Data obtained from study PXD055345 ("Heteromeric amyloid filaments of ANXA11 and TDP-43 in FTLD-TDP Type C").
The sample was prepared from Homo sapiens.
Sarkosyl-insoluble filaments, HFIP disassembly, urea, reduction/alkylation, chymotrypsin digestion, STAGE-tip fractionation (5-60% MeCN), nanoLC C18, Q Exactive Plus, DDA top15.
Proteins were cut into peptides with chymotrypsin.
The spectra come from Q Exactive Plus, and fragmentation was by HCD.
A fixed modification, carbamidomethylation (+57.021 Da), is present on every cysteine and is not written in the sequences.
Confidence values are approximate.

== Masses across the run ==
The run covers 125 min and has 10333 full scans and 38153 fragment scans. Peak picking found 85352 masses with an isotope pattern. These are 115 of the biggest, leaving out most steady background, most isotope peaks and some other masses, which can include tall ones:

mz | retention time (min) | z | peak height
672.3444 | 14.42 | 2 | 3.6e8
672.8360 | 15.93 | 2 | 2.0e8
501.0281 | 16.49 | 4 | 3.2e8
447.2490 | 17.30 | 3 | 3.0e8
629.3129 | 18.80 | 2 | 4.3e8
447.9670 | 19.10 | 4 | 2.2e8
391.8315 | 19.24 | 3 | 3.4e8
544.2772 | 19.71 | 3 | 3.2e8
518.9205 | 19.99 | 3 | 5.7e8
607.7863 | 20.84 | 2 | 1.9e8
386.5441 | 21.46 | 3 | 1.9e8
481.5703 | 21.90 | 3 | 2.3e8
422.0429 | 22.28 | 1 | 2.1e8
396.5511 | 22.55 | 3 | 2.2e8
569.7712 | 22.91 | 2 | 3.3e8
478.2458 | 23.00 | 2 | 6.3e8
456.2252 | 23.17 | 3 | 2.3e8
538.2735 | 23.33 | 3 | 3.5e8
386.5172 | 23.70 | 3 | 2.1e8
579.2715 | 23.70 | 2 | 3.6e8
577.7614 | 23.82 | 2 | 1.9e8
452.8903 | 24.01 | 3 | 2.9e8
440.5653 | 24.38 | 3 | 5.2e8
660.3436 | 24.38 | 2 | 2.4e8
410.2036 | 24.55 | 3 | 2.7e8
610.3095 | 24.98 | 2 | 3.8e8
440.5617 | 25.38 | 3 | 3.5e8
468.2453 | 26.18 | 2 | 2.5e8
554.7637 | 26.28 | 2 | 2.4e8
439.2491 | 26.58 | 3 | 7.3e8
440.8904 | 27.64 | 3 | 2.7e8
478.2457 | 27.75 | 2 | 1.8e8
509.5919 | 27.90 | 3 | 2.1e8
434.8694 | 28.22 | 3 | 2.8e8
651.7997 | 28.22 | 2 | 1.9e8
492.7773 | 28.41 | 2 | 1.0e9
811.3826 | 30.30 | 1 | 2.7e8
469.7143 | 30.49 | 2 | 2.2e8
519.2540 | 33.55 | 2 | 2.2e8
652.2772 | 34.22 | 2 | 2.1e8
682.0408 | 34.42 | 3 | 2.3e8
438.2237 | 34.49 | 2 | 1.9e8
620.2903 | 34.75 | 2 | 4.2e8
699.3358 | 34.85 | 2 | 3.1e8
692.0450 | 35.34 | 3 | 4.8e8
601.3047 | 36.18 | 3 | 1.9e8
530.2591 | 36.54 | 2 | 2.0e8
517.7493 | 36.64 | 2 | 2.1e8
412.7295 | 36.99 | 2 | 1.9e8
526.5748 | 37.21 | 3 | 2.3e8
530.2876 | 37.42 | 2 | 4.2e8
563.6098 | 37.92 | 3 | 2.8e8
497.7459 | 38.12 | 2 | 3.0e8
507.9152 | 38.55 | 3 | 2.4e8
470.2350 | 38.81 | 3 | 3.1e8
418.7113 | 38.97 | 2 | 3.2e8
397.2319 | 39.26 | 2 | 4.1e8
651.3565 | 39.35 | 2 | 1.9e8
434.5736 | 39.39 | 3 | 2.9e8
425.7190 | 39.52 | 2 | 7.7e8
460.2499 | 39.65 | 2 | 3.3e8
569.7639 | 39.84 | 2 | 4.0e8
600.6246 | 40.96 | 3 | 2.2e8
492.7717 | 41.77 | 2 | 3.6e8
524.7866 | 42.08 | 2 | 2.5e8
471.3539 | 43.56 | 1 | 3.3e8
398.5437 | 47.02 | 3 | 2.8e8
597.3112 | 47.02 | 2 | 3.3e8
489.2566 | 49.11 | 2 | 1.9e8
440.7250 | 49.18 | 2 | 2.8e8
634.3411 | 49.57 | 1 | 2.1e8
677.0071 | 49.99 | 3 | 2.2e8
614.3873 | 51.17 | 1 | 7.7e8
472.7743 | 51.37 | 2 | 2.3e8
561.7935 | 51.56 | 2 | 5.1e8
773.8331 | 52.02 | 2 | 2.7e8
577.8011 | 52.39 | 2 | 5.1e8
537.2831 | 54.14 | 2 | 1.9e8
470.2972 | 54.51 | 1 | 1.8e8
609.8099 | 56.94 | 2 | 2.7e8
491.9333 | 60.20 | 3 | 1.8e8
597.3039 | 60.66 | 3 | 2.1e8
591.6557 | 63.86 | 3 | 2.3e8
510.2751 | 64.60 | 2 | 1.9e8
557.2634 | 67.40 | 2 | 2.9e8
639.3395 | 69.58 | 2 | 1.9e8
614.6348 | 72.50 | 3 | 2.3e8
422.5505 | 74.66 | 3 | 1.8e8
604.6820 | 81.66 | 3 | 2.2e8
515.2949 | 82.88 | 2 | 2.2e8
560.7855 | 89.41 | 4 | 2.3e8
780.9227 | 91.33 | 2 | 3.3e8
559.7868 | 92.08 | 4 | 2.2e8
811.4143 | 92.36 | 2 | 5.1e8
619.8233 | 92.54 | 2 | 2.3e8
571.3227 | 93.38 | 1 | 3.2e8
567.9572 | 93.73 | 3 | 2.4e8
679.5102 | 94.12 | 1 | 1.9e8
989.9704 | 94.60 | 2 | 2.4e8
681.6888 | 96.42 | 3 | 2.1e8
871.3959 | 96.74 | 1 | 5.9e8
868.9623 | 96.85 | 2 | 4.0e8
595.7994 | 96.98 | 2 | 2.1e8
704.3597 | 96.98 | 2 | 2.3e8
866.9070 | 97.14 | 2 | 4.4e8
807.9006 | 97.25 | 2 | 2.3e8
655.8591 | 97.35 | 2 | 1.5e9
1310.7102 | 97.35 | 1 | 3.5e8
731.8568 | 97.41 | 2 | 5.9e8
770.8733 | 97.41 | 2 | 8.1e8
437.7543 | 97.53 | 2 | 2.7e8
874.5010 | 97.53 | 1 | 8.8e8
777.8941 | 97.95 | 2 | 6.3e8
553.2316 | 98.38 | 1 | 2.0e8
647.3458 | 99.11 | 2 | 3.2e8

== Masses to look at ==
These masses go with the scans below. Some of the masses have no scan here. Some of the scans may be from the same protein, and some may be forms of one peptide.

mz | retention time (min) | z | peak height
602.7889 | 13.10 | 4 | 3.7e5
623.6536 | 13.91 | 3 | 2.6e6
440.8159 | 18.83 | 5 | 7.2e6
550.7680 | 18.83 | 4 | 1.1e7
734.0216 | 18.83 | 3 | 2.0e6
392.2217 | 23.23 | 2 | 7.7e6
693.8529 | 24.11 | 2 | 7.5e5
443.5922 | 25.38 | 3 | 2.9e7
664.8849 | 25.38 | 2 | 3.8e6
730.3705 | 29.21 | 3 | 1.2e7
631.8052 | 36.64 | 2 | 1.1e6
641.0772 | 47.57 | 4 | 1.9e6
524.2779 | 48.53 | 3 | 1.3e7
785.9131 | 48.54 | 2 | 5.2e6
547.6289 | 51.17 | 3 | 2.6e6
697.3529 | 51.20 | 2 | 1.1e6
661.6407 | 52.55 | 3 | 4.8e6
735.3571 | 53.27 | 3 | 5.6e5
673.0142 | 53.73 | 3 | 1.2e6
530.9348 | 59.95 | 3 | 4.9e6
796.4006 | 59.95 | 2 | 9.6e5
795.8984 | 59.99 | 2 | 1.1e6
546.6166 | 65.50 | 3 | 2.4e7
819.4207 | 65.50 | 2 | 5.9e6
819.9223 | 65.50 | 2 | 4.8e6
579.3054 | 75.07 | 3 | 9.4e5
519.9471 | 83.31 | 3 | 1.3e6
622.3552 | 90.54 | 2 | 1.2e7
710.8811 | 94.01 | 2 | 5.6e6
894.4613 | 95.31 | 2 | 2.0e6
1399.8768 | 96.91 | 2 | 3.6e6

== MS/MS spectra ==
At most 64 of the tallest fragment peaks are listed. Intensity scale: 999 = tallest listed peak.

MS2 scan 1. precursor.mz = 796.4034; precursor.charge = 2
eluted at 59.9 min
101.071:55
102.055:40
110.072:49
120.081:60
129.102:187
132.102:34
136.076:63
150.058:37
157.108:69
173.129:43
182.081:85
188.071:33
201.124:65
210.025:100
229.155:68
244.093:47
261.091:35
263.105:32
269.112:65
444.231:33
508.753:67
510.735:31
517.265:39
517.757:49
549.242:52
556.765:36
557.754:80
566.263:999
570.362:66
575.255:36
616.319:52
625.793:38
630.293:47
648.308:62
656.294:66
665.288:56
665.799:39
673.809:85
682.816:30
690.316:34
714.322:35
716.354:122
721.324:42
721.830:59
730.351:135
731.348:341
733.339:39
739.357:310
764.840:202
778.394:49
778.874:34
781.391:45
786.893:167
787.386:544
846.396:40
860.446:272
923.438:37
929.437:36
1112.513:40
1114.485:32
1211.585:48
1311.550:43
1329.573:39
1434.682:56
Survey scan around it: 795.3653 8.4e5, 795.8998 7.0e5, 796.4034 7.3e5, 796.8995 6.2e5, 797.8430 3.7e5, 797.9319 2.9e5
Peptide: RSMLQDREDQSIL via the M+1 peak [confident]
Interpreted peaks: b9²⁺ = 566.26, precursor-NH3²⁺ = 787.39, b6 = 731.35, y7 = 860.45, precursor-H2O²⁺ = 786.89, b12²⁺ = 730.35, b11²⁺ = 673.81, b9-NH3²⁺ = 557.75, b8²⁺ = 508.75, internal SI = 201.12, y12 = 1434.68, immonium Q = 101.07, b5 = 616.32, internal QD = 244.09, b10²⁺ = 630.29, internal SI-CO = 173.13, immonium E = 102.06, b11-NH3 = 1329.57, b6-NH3 = 714.32, y1 = 132.10, b7²⁺ = 444.23, b9-NH3 = 1114.49

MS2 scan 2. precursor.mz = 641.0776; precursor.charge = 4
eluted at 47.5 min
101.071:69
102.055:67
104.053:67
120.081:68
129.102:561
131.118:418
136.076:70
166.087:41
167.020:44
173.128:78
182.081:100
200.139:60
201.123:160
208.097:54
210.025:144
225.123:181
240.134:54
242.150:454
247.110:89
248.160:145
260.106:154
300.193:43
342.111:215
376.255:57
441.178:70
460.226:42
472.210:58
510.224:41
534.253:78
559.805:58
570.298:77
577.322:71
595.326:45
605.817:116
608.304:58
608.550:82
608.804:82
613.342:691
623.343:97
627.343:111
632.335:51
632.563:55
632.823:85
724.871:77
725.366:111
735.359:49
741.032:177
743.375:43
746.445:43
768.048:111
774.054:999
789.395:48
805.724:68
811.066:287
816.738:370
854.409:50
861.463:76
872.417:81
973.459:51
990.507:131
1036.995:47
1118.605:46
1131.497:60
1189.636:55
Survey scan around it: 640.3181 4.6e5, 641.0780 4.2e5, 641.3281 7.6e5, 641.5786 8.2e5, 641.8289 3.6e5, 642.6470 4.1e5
Peptide: LQVTRQEEEMQAKEDELQKTK [confident]
Interpreted peaks: y19³⁺ = 774.05, y1-H2O = 129.10, b2 = 242.15, y20³⁺ = 816.74, b2-NH3 = 225.12, y18³⁺ = 741.03, y2 = 248.16, y8 = 990.51, y12²⁺ iso1 = 725.37, y12²⁺ = 724.87, y7 = 861.46, immonium Q = 101.07, b20³⁺ = 805.72, immonium E = 102.06, immonium M = 104.05, y9²⁺ = 559.81, y3 = 376.26, y10 = 1189.64, y16-H2O²⁺ = 973.46, y13²⁺ = 789.40, y9 = 1118.61, y10²⁺ = 595.33, y6 = 746.45, y5-H2O²⁺ = 300.19

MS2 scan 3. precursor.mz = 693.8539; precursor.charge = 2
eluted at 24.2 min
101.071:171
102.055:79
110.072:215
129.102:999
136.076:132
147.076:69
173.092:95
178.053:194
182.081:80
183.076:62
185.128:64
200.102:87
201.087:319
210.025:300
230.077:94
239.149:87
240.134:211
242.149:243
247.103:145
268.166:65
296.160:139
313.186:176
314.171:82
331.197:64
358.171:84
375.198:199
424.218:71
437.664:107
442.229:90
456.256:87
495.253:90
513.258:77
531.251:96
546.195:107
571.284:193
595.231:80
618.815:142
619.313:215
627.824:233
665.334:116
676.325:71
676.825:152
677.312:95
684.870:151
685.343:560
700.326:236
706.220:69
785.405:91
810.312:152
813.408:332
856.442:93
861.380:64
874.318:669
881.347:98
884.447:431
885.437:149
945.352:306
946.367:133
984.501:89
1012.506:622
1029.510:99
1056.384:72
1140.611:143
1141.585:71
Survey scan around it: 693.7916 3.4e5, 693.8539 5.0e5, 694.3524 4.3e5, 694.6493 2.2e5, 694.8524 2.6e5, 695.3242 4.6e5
Peptide: ARLDDEIAQKNN [confident]
Interpreted peaks: b9 = 1012.51, precursor-NH3²⁺ = 685.34, b8 = 884.45, b7 = 813.41, b6 = 700.33, b11²⁺ = 627.82, b11-NH3²⁺ = 619.31, y3 = 375.20, b5 = 571.28, internal IAQ = 313.19, immonium Q = 101.07, y2 = 247.10, b11-H2O²⁺ = 618.82, internal EIA-H2O = 296.16, y2-NH3 = 230.08, internal EIAQ = 442.23, b4 = 456.26, y3-NH3 = 358.17, internal EIA = 314.17, immonium E = 102.06

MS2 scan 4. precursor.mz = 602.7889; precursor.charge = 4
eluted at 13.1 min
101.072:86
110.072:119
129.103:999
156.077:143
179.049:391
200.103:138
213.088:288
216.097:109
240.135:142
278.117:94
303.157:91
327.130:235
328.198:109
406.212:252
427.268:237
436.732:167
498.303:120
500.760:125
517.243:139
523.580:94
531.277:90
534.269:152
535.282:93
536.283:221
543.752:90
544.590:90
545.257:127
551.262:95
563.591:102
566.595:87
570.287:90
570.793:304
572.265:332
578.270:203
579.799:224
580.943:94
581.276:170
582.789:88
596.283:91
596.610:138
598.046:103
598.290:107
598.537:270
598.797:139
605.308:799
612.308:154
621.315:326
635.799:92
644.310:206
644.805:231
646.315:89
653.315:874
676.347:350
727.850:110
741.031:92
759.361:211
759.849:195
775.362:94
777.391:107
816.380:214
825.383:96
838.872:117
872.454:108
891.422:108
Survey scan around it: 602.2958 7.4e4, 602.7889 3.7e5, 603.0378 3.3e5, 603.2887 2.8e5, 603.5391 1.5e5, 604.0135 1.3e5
Peptide: KKERNTDQASM(+15.99)PDNTAAQKVC [confident]
Interpreted peaks: b2²⁺ = 129.10, b11²⁺ = 653.32, y5 = 605.31, y1 = 179.05, y6 = 676.35, b10-H2O²⁺ = 570.79, internal PD = 213.09, precursor-NH3⁴⁺ = 598.54, y3 = 406.21, internal AQKV = 427.27, internal PDN = 327.13, b11-NH3²⁺ = 644.81, b10²⁺ = 579.80, b9²⁺ = 536.28, b14²⁺ = 816.38, b13²⁺ = 759.36, b11-H2O²⁺ = 644.31, b15³⁺ = 578.27, y14-H2O²⁺ = 759.85, b7²⁺ = 436.73, y4 = 534.27, y4-NH3 = 517.24, internal QA = 200.10, b8²⁺ = 500.76, internal NT = 216.10, internal AQK = 328.20, y8 = 891.42, b7 = 872.45, precursor-H2O⁴⁺ = 598.29, y7 = 777.39, y2 = 278.12, y5²⁺ = 303.16, b14³⁺ = 544.59, y10-NH3²⁺ = 543.75, immonium Q = 101.07

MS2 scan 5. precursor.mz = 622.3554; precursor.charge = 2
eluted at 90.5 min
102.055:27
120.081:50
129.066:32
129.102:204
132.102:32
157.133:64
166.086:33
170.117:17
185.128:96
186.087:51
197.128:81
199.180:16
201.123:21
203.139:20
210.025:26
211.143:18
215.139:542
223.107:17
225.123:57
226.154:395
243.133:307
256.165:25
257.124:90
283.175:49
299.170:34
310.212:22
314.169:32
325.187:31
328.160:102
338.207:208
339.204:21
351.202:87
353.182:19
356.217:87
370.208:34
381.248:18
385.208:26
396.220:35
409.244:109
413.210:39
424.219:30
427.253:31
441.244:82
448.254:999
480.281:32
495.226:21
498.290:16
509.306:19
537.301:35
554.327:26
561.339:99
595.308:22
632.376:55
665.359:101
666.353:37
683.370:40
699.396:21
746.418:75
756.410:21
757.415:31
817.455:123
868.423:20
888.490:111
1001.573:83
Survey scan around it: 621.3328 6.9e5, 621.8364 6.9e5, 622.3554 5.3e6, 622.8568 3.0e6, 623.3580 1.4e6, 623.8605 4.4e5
Peptide: EILAANAIPKGF [confident]
Interpreted peaks: y4 = 448.25, a2 = 215.14, internal PK = 226.15, b2 = 243.13, b3-H2O = 338.21, y8 = 817.46, y9 = 888.49, b4-H2O = 409.24, internal AANA = 328.16, b7-H2O = 665.36, y5 = 561.34, internal LA = 185.13, internal AAN = 257.12, b3 = 356.22, y3 = 351.20, y10 = 1001.57, y7 = 746.42, internal LA-CO = 157.13, b2-H2O = 225.12, y6 = 632.38, internal AN = 186.09, immonium F = 120.08, internal PKG = 283.18, b7 = 683.37, internal NAIP = 396.22, internal LAAN = 370.21, internal NAI = 299.17, y1 = 166.09, b5-H2O = 480.28, b4 = 427.25, a1 = 102.06, internal LAA = 256.17, b6-NH3 = 595.31, internal IP = 211.14, y2 = 223.11, b5 = 498.29

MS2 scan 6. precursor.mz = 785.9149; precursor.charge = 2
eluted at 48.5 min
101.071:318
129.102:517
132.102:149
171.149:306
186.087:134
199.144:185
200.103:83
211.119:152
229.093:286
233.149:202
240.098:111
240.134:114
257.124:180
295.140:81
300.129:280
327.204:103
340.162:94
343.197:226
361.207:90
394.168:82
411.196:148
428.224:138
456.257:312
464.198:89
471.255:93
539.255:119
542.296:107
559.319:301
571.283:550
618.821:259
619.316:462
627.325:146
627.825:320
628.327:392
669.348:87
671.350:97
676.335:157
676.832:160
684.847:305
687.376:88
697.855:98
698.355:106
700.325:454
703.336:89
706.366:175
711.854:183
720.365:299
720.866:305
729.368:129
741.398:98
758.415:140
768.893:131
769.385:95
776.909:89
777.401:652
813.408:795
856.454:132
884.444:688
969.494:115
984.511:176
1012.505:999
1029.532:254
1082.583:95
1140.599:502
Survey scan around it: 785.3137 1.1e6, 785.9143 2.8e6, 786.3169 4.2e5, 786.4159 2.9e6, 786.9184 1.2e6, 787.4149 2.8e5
Compared with scan 3, the neutral mass is about 184.12 Da heavier. The peaks in common include that scan's b4, b5, b6, b7, b8, b9 and b11²⁺. Shifted by that mass: that scan's y3 to 559.32 (y5 here).
Peptide: ARLDDEIAQKNNAL [confident]
Interpreted peaks: b9 = 1012.51, b7 = 813.41, b8 = 884.44, precursor-NH3²⁺ = 777.40, b5 = 571.28, b10 = 1140.60, b11-NH3²⁺ = 619.32, b6 = 700.33, b11²⁺ iso1 = 628.33, b11²⁺ = 627.83, immonium Q = 101.07, b4 = 456.26, b12²⁺ = 684.85, b13²⁺ iso1 = 720.87, y5 = 559.32, b13²⁺ = 720.37, internal NN = 229.09, internal NNA = 300.13, b11-H2O²⁺ = 618.82, b13-NH3²⁺ = 711.85, a9 = 984.51, b12-NH3²⁺ iso1 = 676.83, b12-NH3²⁺ = 676.34, b2-NH3 = 211.12, y1 = 132.10, y7 = 758.42, internal KNNA = 428.22, internal NA = 186.09, a8 = 856.45, y5-NH3 = 542.30, precursor-H2O²⁺ = 776.91, y6 = 687.38, internal AQ = 200.10

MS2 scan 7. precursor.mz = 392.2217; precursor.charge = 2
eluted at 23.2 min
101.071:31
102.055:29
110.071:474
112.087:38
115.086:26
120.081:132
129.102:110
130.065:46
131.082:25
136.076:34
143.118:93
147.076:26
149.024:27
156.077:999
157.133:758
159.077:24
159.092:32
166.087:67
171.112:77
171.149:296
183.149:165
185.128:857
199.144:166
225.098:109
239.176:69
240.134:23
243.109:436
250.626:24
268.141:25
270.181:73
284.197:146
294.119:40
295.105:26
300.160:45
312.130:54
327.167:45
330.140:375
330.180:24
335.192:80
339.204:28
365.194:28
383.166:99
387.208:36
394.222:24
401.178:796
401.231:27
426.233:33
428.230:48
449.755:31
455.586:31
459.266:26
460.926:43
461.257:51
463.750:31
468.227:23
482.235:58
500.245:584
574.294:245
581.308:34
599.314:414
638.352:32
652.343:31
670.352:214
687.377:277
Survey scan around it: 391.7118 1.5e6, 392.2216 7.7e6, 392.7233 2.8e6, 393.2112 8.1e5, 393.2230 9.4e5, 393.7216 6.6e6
Peptide: LAVVASSH [confident]
Interpreted peaks: y1 = 156.08, b2 = 185.13, y4 = 401.18, a2 = 157.13, y5 = 500.25, immonium H = 110.07, y2 = 243.11, y6 = 599.31, y3 = 330.14, internal VV-CO = 171.15, y7 = 670.35, internal VV = 199.14, b3 = 284.20, y2-H2O = 225.10, y4-H2O = 383.17, internal AV-CO = 143.12, internal AV = 171.11, internal AVV = 270.18, y5-H2O = 482.24, y3-H2O = 312.13, y6²⁺ = 300.16, y6-H2O = 581.31, y7-H2O = 652.34, internal AS-CO = 131.08, internal AS = 159.08, y5²⁺ = 250.63

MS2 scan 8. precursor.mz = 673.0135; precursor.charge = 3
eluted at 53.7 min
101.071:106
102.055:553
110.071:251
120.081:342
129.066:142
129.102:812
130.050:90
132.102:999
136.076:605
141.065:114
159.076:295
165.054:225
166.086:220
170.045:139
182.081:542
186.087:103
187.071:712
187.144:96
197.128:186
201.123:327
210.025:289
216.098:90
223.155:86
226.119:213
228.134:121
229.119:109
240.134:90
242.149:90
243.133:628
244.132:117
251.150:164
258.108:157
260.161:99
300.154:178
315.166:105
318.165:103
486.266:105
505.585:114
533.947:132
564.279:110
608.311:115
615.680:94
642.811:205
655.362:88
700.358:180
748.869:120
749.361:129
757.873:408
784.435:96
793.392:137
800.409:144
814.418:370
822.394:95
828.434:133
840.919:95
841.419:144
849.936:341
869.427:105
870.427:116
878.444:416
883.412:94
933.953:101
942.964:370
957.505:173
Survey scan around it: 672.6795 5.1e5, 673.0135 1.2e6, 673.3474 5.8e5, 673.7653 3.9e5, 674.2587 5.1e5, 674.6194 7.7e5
Peptide: DKNKQTLEKENADLAGEL via the M+1 peak [confident]
Interpreted peaks: y1 = 132.10, y2-H2O = 243.13, immonium E = 102.06, b16²⁺ = 878.44, b13²⁺ = 757.87, b17²⁺ = 942.96, b14²⁺ = 814.42, b15²⁺ = 849.94, b2-H2O = 226.12, y12-NH3²⁺ = 642.81, b12²⁺ = 700.36, y3-H2O = 300.15, b8 = 957.51, internal AGE = 258.11, b15-NH3²⁺ = 841.42, b13-NH3²⁺ = 749.36, b13-H2O²⁺ = 748.87, b2 = 244.13, immonium Q = 101.07, b4 = 486.27, y3 = 318.17, b17-H2O²⁺ = 933.95, b15-H2O²⁺ = 840.92, internal LAG = 242.15

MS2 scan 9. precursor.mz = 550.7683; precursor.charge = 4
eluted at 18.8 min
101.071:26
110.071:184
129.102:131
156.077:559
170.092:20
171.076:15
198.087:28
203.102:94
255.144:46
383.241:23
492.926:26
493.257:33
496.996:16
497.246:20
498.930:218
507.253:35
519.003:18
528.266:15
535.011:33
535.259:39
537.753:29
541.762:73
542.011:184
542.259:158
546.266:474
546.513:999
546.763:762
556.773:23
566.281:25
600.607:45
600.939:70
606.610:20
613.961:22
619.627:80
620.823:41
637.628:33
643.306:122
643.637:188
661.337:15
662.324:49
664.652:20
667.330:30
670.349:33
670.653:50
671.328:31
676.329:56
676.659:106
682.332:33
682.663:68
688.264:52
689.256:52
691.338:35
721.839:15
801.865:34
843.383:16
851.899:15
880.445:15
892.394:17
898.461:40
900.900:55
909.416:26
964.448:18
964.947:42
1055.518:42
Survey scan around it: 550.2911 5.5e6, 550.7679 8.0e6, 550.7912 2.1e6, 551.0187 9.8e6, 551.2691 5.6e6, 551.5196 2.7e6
Peptide: QSKCSDGERARAELNDKVH [confident]
Interpreted peaks: precursor-NH3⁴⁺ = 546.51, precursor-NH3⁴⁺ iso1 = 546.76, y1 = 156.08, precursor-H2O⁴⁺ = 546.27, y13³⁺ = 498.93, immonium H = 110.07, y16³⁺ = 619.63, b18³⁺ iso1 = 682.66, b16-NH3²⁺ = 900.90, b6-NH3 = 689.26, b6-H2O = 688.26, y17³⁺ = 662.32, y2 = 255.14, b17-NH3²⁺ = 964.95, y18³⁺ = 691.34, b18³⁺ = 682.33, b2-H2O = 198.09, b16²⁺ = 909.42, a1 = 101.07, y15³⁺ = 566.28, y3 = 383.24, y17⁴⁺ iso1 = 497.25, b16³⁺ = 606.61, b17-H2O²⁺ = 964.45, y17⁴⁺ = 497.00, b15-NH3²⁺ = 843.38, b15²⁺ = 851.90

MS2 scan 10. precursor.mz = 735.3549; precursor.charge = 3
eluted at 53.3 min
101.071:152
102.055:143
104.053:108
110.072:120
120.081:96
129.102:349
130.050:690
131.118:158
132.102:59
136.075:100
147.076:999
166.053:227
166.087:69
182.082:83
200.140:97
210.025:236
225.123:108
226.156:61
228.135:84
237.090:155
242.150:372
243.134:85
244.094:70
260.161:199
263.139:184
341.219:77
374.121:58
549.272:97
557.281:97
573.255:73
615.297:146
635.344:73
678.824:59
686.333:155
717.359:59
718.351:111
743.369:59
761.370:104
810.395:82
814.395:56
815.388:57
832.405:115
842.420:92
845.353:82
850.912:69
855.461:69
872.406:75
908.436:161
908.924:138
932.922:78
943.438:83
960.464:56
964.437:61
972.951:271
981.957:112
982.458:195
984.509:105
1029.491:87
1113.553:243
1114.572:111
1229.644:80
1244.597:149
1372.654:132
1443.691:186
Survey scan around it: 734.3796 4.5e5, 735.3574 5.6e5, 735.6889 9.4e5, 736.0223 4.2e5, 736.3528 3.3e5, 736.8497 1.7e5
Compared with scan 2, the neutral mass is about 357.24 Da lighter. Shared peaks include scan 2's b2. Moved by the same mass: scan 2's y9 to 761.37 (y6 here), y10 to 832.41 (y7 here).
Peptide: LQVTRQEEEMQAKEDELQ [confident]
Interpreted peaks: y1 = 147.08, y1-NH3 = 130.05, b2 = 242.15, b16²⁺ = 972.95, b9 = 1113.55, y2 = 260.16, y16²⁺ iso1 = 982.46, b12 = 1443.69, b15²⁺ = 908.44, immonium Q = 101.07, b10 = 1244.60, immonium E = 102.06, b11 = 1372.65, y7 = 832.41, y16²⁺ = 981.96, immonium M = 104.05, b2-NH3 = 225.12, b8 = 984.51, y6 = 761.37, b9²⁺ = 557.28, internal AK = 200.14, b17²⁺ = 1029.49, y2-NH3 = 243.13, internal QV = 228.14, y8-NH3 = 943.44, b3 = 341.22, b7 = 855.46, b14²⁺ = 850.91, b16-NH3²⁺ = 964.44, internal EDE = 374.12, y7-H2O = 814.40, y8 = 960.46

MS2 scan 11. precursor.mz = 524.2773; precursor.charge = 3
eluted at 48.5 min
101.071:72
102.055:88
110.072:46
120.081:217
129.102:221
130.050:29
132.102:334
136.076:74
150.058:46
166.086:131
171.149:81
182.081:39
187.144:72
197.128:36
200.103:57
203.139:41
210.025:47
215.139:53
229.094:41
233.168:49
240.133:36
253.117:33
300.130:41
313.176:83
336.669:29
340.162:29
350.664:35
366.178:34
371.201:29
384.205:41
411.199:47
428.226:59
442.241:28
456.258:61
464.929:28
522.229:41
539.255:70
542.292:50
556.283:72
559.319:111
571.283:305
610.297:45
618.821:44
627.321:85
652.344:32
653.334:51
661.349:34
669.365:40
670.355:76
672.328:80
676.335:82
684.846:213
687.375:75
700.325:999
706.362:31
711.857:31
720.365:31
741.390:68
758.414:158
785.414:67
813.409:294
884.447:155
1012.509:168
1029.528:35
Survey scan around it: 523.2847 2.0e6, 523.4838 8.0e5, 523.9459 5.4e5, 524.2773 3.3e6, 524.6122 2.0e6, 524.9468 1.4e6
The same neutral mass as scan 6, in a different charge state and at about the same time. Shared peaks include that scan's b8, b9, b12²⁺, b13²⁺, y1, y5, y6 and y7.
Peptide: ARLDDEIAQKNNAL [confident]
Interpreted peaks: b6 = 700.33, y1 = 132.10, b5 = 571.28, b7 = 813.41, b12²⁺ = 684.85, b9 = 1012.51, y7 = 758.41, b8 = 884.45, y5 = 559.32, immonium E = 102.06, b12-NH3²⁺ = 676.34, a6 = 672.33, y6-NH3 = 670.36, y6 = 687.38, immonium Q = 101.07, y7-NH3 = 741.39, a7 = 785.41, b4 = 456.26, internal KNNA = 428.23, internal AQ = 200.10, y5-NH3 = 542.29, b11-H2O²⁺ = 618.82, internal NNA = 300.13, y2 = 203.14, internal NN = 229.09, b6²⁺ = 350.66, b13-NH3²⁺ = 711.86, b13²⁺ = 720.37, y7-NH3²⁺ = 371.20, internal AQKN = 442.24

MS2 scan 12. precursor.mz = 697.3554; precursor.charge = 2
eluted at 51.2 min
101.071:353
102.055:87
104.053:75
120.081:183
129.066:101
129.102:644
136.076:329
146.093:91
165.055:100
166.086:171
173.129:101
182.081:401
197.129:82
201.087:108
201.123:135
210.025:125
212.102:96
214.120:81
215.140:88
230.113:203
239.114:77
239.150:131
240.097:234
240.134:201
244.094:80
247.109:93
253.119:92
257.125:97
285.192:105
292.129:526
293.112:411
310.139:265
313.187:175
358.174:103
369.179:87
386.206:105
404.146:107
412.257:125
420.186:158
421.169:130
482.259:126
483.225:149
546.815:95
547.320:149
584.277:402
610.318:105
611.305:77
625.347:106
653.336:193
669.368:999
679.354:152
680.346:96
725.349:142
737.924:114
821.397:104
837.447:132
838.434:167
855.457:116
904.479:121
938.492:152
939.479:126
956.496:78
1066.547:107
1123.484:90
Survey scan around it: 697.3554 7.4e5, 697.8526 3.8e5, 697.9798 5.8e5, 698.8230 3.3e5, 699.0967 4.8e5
Peptide: QKEIENLTQQY [probable]
Interpreted peaks: y2-H2O = 292.13, y2-NH3 = 293.11, y1 = 182.08, a1 = 101.07, immonium Y = 136.08, y2 = 310.14, b2-NH3 = 240.13, b7-NH3 = 838.43, y3-H2O = 420.19, b8-H2O = 938.49, b6-NH3 = 725.35, b7-H2O = 837.45, b2-H2O = 239.15, y3-NH3 = 421.17, b4-NH3 = 482.26, b8-NH3 = 939.48, b7 = 855.46, b9-H2O = 1066.55, b5-H2O = 610.32, b3 = 386.21, internal TQQ = 358.17, immonium E = 102.06, b3-NH3 = 369.18, b8 = 956.50, b5-NH3 = 611.31

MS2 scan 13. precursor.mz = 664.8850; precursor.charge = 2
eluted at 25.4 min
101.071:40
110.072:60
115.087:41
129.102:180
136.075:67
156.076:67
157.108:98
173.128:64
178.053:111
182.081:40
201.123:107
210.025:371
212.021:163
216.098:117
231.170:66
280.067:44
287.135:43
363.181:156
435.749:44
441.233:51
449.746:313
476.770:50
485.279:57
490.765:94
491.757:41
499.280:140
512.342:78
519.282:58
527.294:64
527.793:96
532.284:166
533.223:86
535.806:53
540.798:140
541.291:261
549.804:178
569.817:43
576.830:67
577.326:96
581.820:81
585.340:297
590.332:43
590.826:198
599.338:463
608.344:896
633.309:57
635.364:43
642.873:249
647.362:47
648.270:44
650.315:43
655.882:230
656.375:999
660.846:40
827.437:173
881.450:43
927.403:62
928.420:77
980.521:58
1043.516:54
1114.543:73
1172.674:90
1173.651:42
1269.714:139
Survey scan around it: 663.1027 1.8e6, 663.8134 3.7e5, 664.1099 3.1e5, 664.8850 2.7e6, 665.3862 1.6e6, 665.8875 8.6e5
Peptide: RAKREQEVTVL [confident]
Interpreted peaks: precursor-NH3²⁺ = 656.38, b10²⁺ = 599.34, b7²⁺ = 449.75, b9-NH3²⁺ = 541.29, precursor-H2O²⁺ = 655.88, b10-NH3²⁺ = 590.83, b9²⁺ = 549.80, b8²⁺ = 499.28, b9-H2O²⁺ = 540.80, internal VT = 201.12, b8-NH3²⁺ = 490.77, b4 = 512.34, y2 = 231.17, internal VT-CO = 173.13, b8-NH3 = 980.52, internal AKRE = 485.28, b7-NH3²⁺ = 441.23, b10-H2O²⁺ = 590.33, b7-NH3 = 881.45, immonium Q = 101.07

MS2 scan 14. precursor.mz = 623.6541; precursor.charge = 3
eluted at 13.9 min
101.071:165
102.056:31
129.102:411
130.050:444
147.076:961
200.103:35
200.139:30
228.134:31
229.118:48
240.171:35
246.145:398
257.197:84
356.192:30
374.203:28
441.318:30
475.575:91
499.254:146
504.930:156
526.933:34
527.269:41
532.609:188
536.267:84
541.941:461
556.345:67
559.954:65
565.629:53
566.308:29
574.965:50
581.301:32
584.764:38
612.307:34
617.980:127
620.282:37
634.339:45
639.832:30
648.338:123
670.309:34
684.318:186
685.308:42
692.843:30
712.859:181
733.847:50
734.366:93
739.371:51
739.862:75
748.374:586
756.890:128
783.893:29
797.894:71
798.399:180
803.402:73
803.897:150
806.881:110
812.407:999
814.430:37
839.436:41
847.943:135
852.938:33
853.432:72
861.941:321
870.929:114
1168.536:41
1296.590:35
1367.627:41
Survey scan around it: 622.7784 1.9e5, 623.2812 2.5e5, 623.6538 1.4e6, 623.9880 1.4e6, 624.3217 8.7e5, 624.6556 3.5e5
Peptide: KKALDEETRSHEAQVQ [confident]
Interpreted peaks: b14²⁺ = 812.41, y1 = 147.08, b13²⁺ = 748.37, y1-NH3 = 130.05, b2²⁺ = 129.10, y2 = 246.15, b15²⁺ = 861.94, b12²⁺ = 712.86, immonium Q = 101.07, b14-NH3²⁺ = 803.90, precursor-NH3³⁺ = 617.98, b11²⁺ = 648.34, y15²⁺ = 870.93, y14²⁺ = 806.88, b2 = 257.20, b13-NH3²⁺ = 739.86, b14-H2O²⁺ = 803.40, b15-NH3²⁺ = 853.43, b5 = 556.35, b13-H2O²⁺ = 739.37, y2-NH3 = 229.12, b7 = 814.43, b2-NH3 = 240.17, internal AQ = 200.10, y11-NH3 = 1296.59, b15-H2O²⁺ = 852.94, immonium E = 102.06, y2-H2O = 228.13, y3-H2O = 356.19, internal KA = 200.14, b11-NH3²⁺ = 639.83, b4 = 441.32, y3 = 374.20

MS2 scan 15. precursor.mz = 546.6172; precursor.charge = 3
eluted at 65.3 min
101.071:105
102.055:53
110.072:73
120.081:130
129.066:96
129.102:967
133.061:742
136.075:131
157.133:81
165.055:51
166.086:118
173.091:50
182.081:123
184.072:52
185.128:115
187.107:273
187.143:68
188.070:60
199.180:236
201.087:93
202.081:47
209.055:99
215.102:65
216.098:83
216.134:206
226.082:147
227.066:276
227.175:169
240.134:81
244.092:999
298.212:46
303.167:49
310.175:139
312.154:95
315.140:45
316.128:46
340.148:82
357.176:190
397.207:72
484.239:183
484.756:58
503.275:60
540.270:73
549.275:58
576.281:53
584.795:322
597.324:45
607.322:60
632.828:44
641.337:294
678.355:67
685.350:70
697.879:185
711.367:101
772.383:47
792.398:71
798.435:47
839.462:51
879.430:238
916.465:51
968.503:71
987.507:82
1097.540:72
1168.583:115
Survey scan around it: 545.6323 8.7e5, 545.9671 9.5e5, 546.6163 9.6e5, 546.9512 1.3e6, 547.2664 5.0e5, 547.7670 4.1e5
Peptide: DQLLAEEKNISSKY [confident]
Interpreted peaks: b2 = 244.09, y10²⁺ = 584.80, y11²⁺ = 641.34, b2-NH3 = 227.07, internal LL-CO = 199.18, internal SK = 216.13, b3 = 357.18, y12²⁺ = 697.88, y4 = 484.24, internal LL = 227.18, b2-H2O = 226.08, y2 = 310.18, immonium Y = 136.08, y1 = 182.08, internal LA = 185.13, y10 = 1168.58, immonium Q = 101.07, y6 = 711.37, internal AE = 201.09, a2 = 216.10, b3-NH3 = 340.15, internal LA-CO = 157.13, y9-H2O²⁺ = 540.27, y9 = 1097.54, y3 = 397.21, y8 = 968.50, y9²⁺ = 549.28, y8²⁺ = 484.76, y10-NH3²⁺ = 576.28, immonium E = 102.06, y7 = 839.46, internal AE-CO = 173.09, internal SSK = 303.17, internal LLA = 298.21, y5 = 597.32, y11-NH3²⁺ = 632.83
Likely interfering peptide: DVSNADRLGF, charge 2, m/z 547.27; its peaks: y1 = 166.09, b2 = 215.10, y5 = 607.32, y6 = 678.36, y7 = 792.40, y8 = 879.43

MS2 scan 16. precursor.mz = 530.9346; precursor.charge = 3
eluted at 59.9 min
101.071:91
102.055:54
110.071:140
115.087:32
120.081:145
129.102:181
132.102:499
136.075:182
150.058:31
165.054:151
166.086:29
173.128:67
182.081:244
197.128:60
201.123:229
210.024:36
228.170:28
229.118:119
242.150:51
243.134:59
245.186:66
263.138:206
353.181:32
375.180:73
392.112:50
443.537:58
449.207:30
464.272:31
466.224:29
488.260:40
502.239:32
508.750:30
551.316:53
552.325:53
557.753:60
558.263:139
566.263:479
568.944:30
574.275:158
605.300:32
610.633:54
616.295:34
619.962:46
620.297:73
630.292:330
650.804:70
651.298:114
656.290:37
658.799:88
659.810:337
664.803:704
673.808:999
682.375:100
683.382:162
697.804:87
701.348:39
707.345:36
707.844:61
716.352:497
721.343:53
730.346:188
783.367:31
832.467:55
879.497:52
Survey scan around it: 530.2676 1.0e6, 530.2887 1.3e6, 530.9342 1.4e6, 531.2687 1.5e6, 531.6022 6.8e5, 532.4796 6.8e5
Peptide: RSMLQDREDQSIL [confident]
Interpreted peaks: b11²⁺ = 673.81, b11-H2O²⁺ = 664.80, y1 = 132.10, b9²⁺ = 566.26, b10²⁺ = 630.29, internal SI = 201.12, b12²⁺ = 730.35, immonium Q = 101.07, b3 = 375.18, internal SI-CO = 173.13, y2 = 245.19, b9-NH3²⁺ = 557.75, immonium E = 102.06, b12-H2O²⁺ = 721.34, internal LQ = 242.15, b4 = 488.26, b8²⁺ = 508.75

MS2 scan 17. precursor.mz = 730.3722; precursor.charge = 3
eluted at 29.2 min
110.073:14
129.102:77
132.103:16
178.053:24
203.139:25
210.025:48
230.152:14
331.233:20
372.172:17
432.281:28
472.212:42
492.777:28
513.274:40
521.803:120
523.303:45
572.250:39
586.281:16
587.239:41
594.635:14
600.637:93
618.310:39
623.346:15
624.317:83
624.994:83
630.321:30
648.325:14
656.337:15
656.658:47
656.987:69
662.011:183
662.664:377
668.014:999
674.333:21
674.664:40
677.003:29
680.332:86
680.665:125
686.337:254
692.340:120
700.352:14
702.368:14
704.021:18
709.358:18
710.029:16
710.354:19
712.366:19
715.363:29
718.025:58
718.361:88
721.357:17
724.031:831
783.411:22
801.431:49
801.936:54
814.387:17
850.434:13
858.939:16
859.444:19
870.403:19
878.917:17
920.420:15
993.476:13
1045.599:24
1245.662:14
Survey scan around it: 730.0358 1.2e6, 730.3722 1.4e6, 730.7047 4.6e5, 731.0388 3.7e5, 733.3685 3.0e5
Peptide: ADERDRAEAEAREKETKAL via the M+1 peak [confident]
Interpreted peaks: y17³⁺ = 668.01, precursor-H2O³⁺ = 724.03, y14²⁺ iso1 = 801.94, y14²⁺ = 801.43, y9²⁺ = 523.30, b4 = 472.21, b5 = 587.24, b10²⁺ = 572.25, y4 = 432.28, y2 = 203.14, y9 = 1045.60, y3 = 331.23, y15²⁺ iso1 = 859.44, b15-NH3²⁺ = 870.40, b6²⁺ = 372.17, b15²⁺ = 878.92, b7 = 814.39, y15²⁺ = 858.94, y1 = 132.10, y11²⁺ = 623.35, b16-H2O²⁺ = 920.42, y11 = 1245.66, y15-NH3²⁺ = 850.43, b17²⁺ = 993.48

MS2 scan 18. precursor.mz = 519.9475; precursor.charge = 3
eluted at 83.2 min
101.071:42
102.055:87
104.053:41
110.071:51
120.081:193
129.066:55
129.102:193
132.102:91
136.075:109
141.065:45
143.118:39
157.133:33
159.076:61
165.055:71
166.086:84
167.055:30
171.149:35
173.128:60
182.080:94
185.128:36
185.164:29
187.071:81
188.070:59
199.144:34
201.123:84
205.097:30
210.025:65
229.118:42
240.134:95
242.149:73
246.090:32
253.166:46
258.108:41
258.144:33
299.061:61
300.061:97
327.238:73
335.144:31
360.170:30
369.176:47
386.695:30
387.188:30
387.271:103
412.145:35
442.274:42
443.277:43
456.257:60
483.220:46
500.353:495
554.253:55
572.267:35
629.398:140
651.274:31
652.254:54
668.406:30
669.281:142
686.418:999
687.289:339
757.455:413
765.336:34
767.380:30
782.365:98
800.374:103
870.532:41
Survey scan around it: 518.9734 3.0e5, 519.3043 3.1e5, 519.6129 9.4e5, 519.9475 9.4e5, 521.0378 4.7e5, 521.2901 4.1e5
Peptide: EKENADLAGELRVL via the M+1 peak [confident]
Interpreted peaks: y6 = 686.42, y4 = 500.35, y7 = 757.46, b6 = 687.29, b6-H2O = 669.28, y5 = 629.40, b7 = 800.37, y3 = 387.27, b7-H2O = 782.37, b2-H2O = 240.13, y1 = 132.10, a1 = 102.06, internal DL-CO = 201.12, internal AD = 187.07, internal LAG = 242.15, internal AD-CO = 159.08, internal GELR = 456.26, b5-H2O = 554.25, internal AG = 129.07, b3-H2O = 369.18, b4-H2O = 483.22, internal DL = 229.12, internal AG-CO = 101.07, internal AGE = 258.11, y8 = 870.53, internal LA = 185.13, b5 = 572.27, internal LA-CO = 157.13, b2 = 258.14, b6-H2O²⁺ = 335.14, y6-H2O = 668.41, b3 = 387.19

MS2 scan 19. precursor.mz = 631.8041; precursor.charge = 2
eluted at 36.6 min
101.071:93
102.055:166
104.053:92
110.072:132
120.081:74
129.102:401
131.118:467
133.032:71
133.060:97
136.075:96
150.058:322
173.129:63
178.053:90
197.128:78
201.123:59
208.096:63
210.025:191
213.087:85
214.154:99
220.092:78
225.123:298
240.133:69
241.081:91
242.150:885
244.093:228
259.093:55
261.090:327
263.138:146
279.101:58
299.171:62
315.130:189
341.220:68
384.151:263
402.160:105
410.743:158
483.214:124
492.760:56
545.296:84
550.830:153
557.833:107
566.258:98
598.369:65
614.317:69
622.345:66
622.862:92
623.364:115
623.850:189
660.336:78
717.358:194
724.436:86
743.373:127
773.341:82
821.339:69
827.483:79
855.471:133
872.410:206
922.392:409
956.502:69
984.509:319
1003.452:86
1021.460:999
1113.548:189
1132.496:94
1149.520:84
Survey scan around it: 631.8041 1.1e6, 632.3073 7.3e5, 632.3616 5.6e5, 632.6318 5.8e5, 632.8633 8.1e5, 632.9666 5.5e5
Against scan 10, the neutral mass is about 941.45 Da lighter. The peaks in common include scan 10's b2, b3, b7, b8 and b9.
Peptide: LQVTRQEEEM [confident]
Interpreted peaks: y8 = 1021.46, b2 = 242.15, y7 = 922.39, y2-H2O = 261.09, y1 = 150.06, b8 = 984.51, b2-NH3 = 225.12, b9 = 1113.55, immonium E = 102.06, b7 = 855.47, a2 = 214.15, y9-H2O²⁺ = 566.26, y9-NH3 = 1132.50, immonium Q = 101.07, immonium M = 104.05, internal EE-H2O = 241.08, y8-H2O = 1003.45, y9 = 1149.52, y6 = 821.34, b3 = 341.22, b5 = 598.37, internal VT-CO = 173.13, internal VT = 201.12, y2 = 279.10, b8²⁺ = 492.76, internal EE = 259.09

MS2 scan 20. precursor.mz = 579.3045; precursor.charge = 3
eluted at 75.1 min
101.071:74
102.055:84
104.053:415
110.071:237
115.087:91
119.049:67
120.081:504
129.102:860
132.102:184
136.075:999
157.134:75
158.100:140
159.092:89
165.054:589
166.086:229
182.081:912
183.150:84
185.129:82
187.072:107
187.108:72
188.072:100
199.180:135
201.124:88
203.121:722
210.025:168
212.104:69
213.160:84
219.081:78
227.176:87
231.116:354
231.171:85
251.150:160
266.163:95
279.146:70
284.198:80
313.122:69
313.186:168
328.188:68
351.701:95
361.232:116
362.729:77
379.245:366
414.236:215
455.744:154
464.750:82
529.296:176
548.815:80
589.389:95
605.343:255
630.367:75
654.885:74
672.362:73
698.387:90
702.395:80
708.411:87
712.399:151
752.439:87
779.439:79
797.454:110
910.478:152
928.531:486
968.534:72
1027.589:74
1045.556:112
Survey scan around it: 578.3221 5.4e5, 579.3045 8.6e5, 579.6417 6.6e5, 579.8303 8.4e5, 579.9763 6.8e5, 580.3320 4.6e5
Peptide: KHLPIYSEKIVDMY [confident]
Interpreted peaks: immonium Y = 136.08, y1 = 182.08, immonium M = 104.05, b3 = 379.25, b10²⁺ = 605.34, immonium H = 110.07, b12²⁺ = 712.40, b3-H2O = 361.23, b5 = 589.39, b2 = 266.16, b6 = 752.44, immonium E = 102.06, b9²⁺ = 548.82, b11²⁺ = 654.89, b8 = 968.53, y2 = 313.12, internal IVD = 328.19

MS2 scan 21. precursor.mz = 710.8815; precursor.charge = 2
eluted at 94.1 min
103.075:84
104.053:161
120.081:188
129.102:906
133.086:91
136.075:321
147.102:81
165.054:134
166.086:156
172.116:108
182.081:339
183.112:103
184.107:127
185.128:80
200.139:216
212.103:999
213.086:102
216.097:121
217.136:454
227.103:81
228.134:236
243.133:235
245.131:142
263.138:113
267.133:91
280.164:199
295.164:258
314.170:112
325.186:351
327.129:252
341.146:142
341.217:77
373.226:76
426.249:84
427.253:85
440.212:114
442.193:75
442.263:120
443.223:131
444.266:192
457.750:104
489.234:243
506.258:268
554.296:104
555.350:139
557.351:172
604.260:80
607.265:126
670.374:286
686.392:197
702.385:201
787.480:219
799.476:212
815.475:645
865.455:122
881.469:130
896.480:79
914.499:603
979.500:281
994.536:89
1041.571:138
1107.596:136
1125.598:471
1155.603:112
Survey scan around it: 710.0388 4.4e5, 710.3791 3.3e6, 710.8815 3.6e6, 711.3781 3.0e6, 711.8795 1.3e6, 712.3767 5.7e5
Peptide: MIKALELDPNLY via the M+1 peak [confident]
Interpreted peaks: b8 = 914.50, b10 = 1125.60, a2 = 217.14, internal PNL = 325.19, y1 = 182.08, immonium Y = 136.08, y4 = 506.26, y2 = 295.16, internal DPN = 327.13, y4-NH3 = 489.23, b7 = 799.48, b6 = 686.39, b4 = 444.27, b5 = 557.35, immonium M = 104.05, b2 = 245.13, b10-H2O = 1107.60, internal KALE = 442.26, internal LDPN = 440.21, internal ALE = 314.17, b8²⁺ = 457.75, b10-H2O²⁺ = 554.30, b9-NH3 = 994.54, internal ALEL = 427.25, b4-H2O = 426.25, y5-NH3 = 604.26, b8-H2O = 896.48, b3 = 373.23

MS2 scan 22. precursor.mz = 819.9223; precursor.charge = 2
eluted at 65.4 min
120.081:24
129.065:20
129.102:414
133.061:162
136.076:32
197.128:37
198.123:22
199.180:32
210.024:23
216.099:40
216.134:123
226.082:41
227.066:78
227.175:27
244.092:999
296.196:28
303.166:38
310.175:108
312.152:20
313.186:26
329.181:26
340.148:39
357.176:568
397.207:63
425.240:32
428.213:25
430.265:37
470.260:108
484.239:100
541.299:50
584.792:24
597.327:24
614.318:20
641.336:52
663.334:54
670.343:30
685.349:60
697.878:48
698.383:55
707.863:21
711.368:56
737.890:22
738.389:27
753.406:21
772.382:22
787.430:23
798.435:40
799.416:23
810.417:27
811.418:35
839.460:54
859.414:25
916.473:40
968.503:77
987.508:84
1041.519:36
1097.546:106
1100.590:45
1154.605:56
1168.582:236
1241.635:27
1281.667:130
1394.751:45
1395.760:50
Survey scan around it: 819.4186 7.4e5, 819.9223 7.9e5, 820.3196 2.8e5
Peptide: DQLLAEEKNISSKY via the M+1 peak [confident]
Interpreted peaks: b2 = 244.09, b3 = 357.18, y10 = 1168.58, y11 = 1281.67, internal SK = 216.13, y2 = 310.18, b4 = 470.26, y9 = 1097.55, y4 = 484.24, b2-NH3 = 227.07, y8 = 968.50, y3 = 397.21, y6 = 711.37, b10 = 1154.61, y12²⁺ iso1 = 698.38, y7 = 839.46, y11²⁺ = 641.34, b5 = 541.30, y12 iso1 = 1395.76, y12²⁺ = 697.88, y12 = 1394.75, b2-H2O = 226.08, a2 = 216.10, b3-NH3 = 340.15, internal SSK = 303.17, b9 = 1041.52, internal LL-CO = 199.18, immonium Y = 136.08, b6 = 670.34, b11 = 1241.64, precursor-H2O²⁺ = 810.42, internal LL = 227.18, a3 = 329.18, y5 = 597.33, y10²⁺ = 584.79, internal SK-H2O = 198.12

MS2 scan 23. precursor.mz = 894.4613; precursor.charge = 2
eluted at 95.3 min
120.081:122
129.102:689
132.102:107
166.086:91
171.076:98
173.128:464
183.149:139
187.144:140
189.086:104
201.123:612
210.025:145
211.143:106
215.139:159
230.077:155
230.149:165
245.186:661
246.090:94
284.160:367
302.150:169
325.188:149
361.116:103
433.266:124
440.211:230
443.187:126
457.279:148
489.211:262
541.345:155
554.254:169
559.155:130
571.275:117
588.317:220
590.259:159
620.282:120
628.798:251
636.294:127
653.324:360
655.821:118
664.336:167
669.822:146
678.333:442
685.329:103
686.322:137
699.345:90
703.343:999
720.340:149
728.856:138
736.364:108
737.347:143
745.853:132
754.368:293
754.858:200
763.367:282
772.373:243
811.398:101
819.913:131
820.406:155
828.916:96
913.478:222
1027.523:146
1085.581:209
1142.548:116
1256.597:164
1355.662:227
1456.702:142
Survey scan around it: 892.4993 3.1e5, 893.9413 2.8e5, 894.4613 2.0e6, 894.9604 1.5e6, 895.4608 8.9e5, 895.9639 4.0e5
Peptide: LTKNMDPLNDNVTSLL [confident]
Interpreted peaks: b6 = 703.34, y2 = 245.19, internal VT = 201.12, internal VT-CO = 173.13, b12²⁺ = 678.33, internal PLNDNV = 653.32, b14-H2O²⁺ = 763.37, internal KNMD = 489.21, b11²⁺ = 628.80, b14²⁺ = 772.37, internal DPLN = 440.21, b12 = 1355.66, b8 = 913.48, b5 = 588.32, y10 = 1085.58, internal PLNDN = 554.25, internal TK = 230.15, b11 = 1256.60, b2 = 215.14, b15-NH3²⁺ = 820.41, internal ND = 230.08, b13-NH3²⁺ = 720.34, internal PLN = 325.19, b4 = 457.28, b12-NH3²⁺ = 669.82, b9 = 1027.52, b13 = 1456.70, a2 = 187.14, internal PL-CO = 183.15, b13²⁺ = 728.86, b6-NH3 = 686.32, b15-H2O²⁺ = 819.91, internal NDNV = 443.19, y4 = 433.27, b11-NH3²⁺ = 620.28, b10 = 1142.55, y1 = 132.10, internal PL = 211.14, internal TS = 189.09, b6-H2O = 685.33, internal NMD = 361.12, internal TS-H2O = 171.08, b15²⁺ = 828.92, internal NM = 246.09

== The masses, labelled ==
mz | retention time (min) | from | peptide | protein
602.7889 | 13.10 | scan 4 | KKERNTDQASM(+15.99)PDNTAAQKVC | MYH11
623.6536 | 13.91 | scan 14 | KKALDEETRSHEAQVQ | MYH11
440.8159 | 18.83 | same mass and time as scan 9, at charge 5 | QSKCSDGERARAELNDKVH | MYH11
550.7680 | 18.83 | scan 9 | QSKCSDGERARAELNDKVH | MYH11
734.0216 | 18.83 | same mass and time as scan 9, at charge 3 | QSKCSDGERARAELNDKVH | MYH11
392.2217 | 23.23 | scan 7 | LAVVASSH | MYH11
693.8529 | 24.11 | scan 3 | ARLDDEIAQKNN | MYH11
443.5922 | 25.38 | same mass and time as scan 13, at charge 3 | RAKREQEVTVL | MYH11
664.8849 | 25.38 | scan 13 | RAKREQEVTVL | MYH11
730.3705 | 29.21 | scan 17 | ADERDRAEAEAREKETKAL via the M+1 peak | MYH11
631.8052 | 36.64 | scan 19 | LQVTRQEEEM | MYH11
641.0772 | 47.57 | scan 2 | LQVTRQEEEMQAKEDELQKTK | MYH11
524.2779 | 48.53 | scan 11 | ARLDDEIAQKNNAL | MYH11
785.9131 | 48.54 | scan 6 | ARLDDEIAQKNNAL | MYH11
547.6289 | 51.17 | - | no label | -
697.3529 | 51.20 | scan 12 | QKEIENLTQQY | MYH11
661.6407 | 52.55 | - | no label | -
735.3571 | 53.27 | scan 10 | LQVTRQEEEMQAKEDELQ | MYH11
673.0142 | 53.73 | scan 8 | DKNKQTLEKENADLAGEL via the M+1 peak | MYH11
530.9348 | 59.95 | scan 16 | RSMLQDREDQSIL | MYH11 (or a close relative)
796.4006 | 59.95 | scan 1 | RSMLQDREDQSIL via the M+1 peak | MYH11 (or a close relative)
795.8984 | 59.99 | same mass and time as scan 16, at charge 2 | RSMLQDREDQSIL | MYH11 (or a close relative)
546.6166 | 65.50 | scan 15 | DQLLAEEKNISSKY | MYH11
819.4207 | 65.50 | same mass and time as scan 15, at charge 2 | DQLLAEEKNISSKY | MYH11
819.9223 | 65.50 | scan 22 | DQLLAEEKNISSKY via the M+1 peak | MYH11
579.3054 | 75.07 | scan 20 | KHLPIYSEKIVDMY | MYH11
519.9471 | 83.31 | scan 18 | EKENADLAGELRVL via the M+1 peak | MYH11
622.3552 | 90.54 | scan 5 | EILAANAIPKGF | MYH11
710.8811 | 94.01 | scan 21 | MIKALELDPNLY via the M+1 peak | MYH11
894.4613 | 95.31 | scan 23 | LTKNMDPLNDNVTSLL | MYH11
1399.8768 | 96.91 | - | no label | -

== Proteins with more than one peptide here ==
- Scans 1, 2, 3, 4, 5, 6, 7, 8, 9, 10, 11, 12, 13, 14, 15, 16, 17, 18, 19, 20, 21, 22 and 23: 20 peptides of Myosin-11 (MYH11, P35749). These scans cover residues 129-142, 163-175, 195-202, 362-382, 592-607, 729-740, 750-761, 845-865, 1097-1110, 1169-1195, 1223-1243, 1265-1283, 1398-1408 and 1454-1486 of its 1972 residues. 1 of the peptides could also come from a close relative.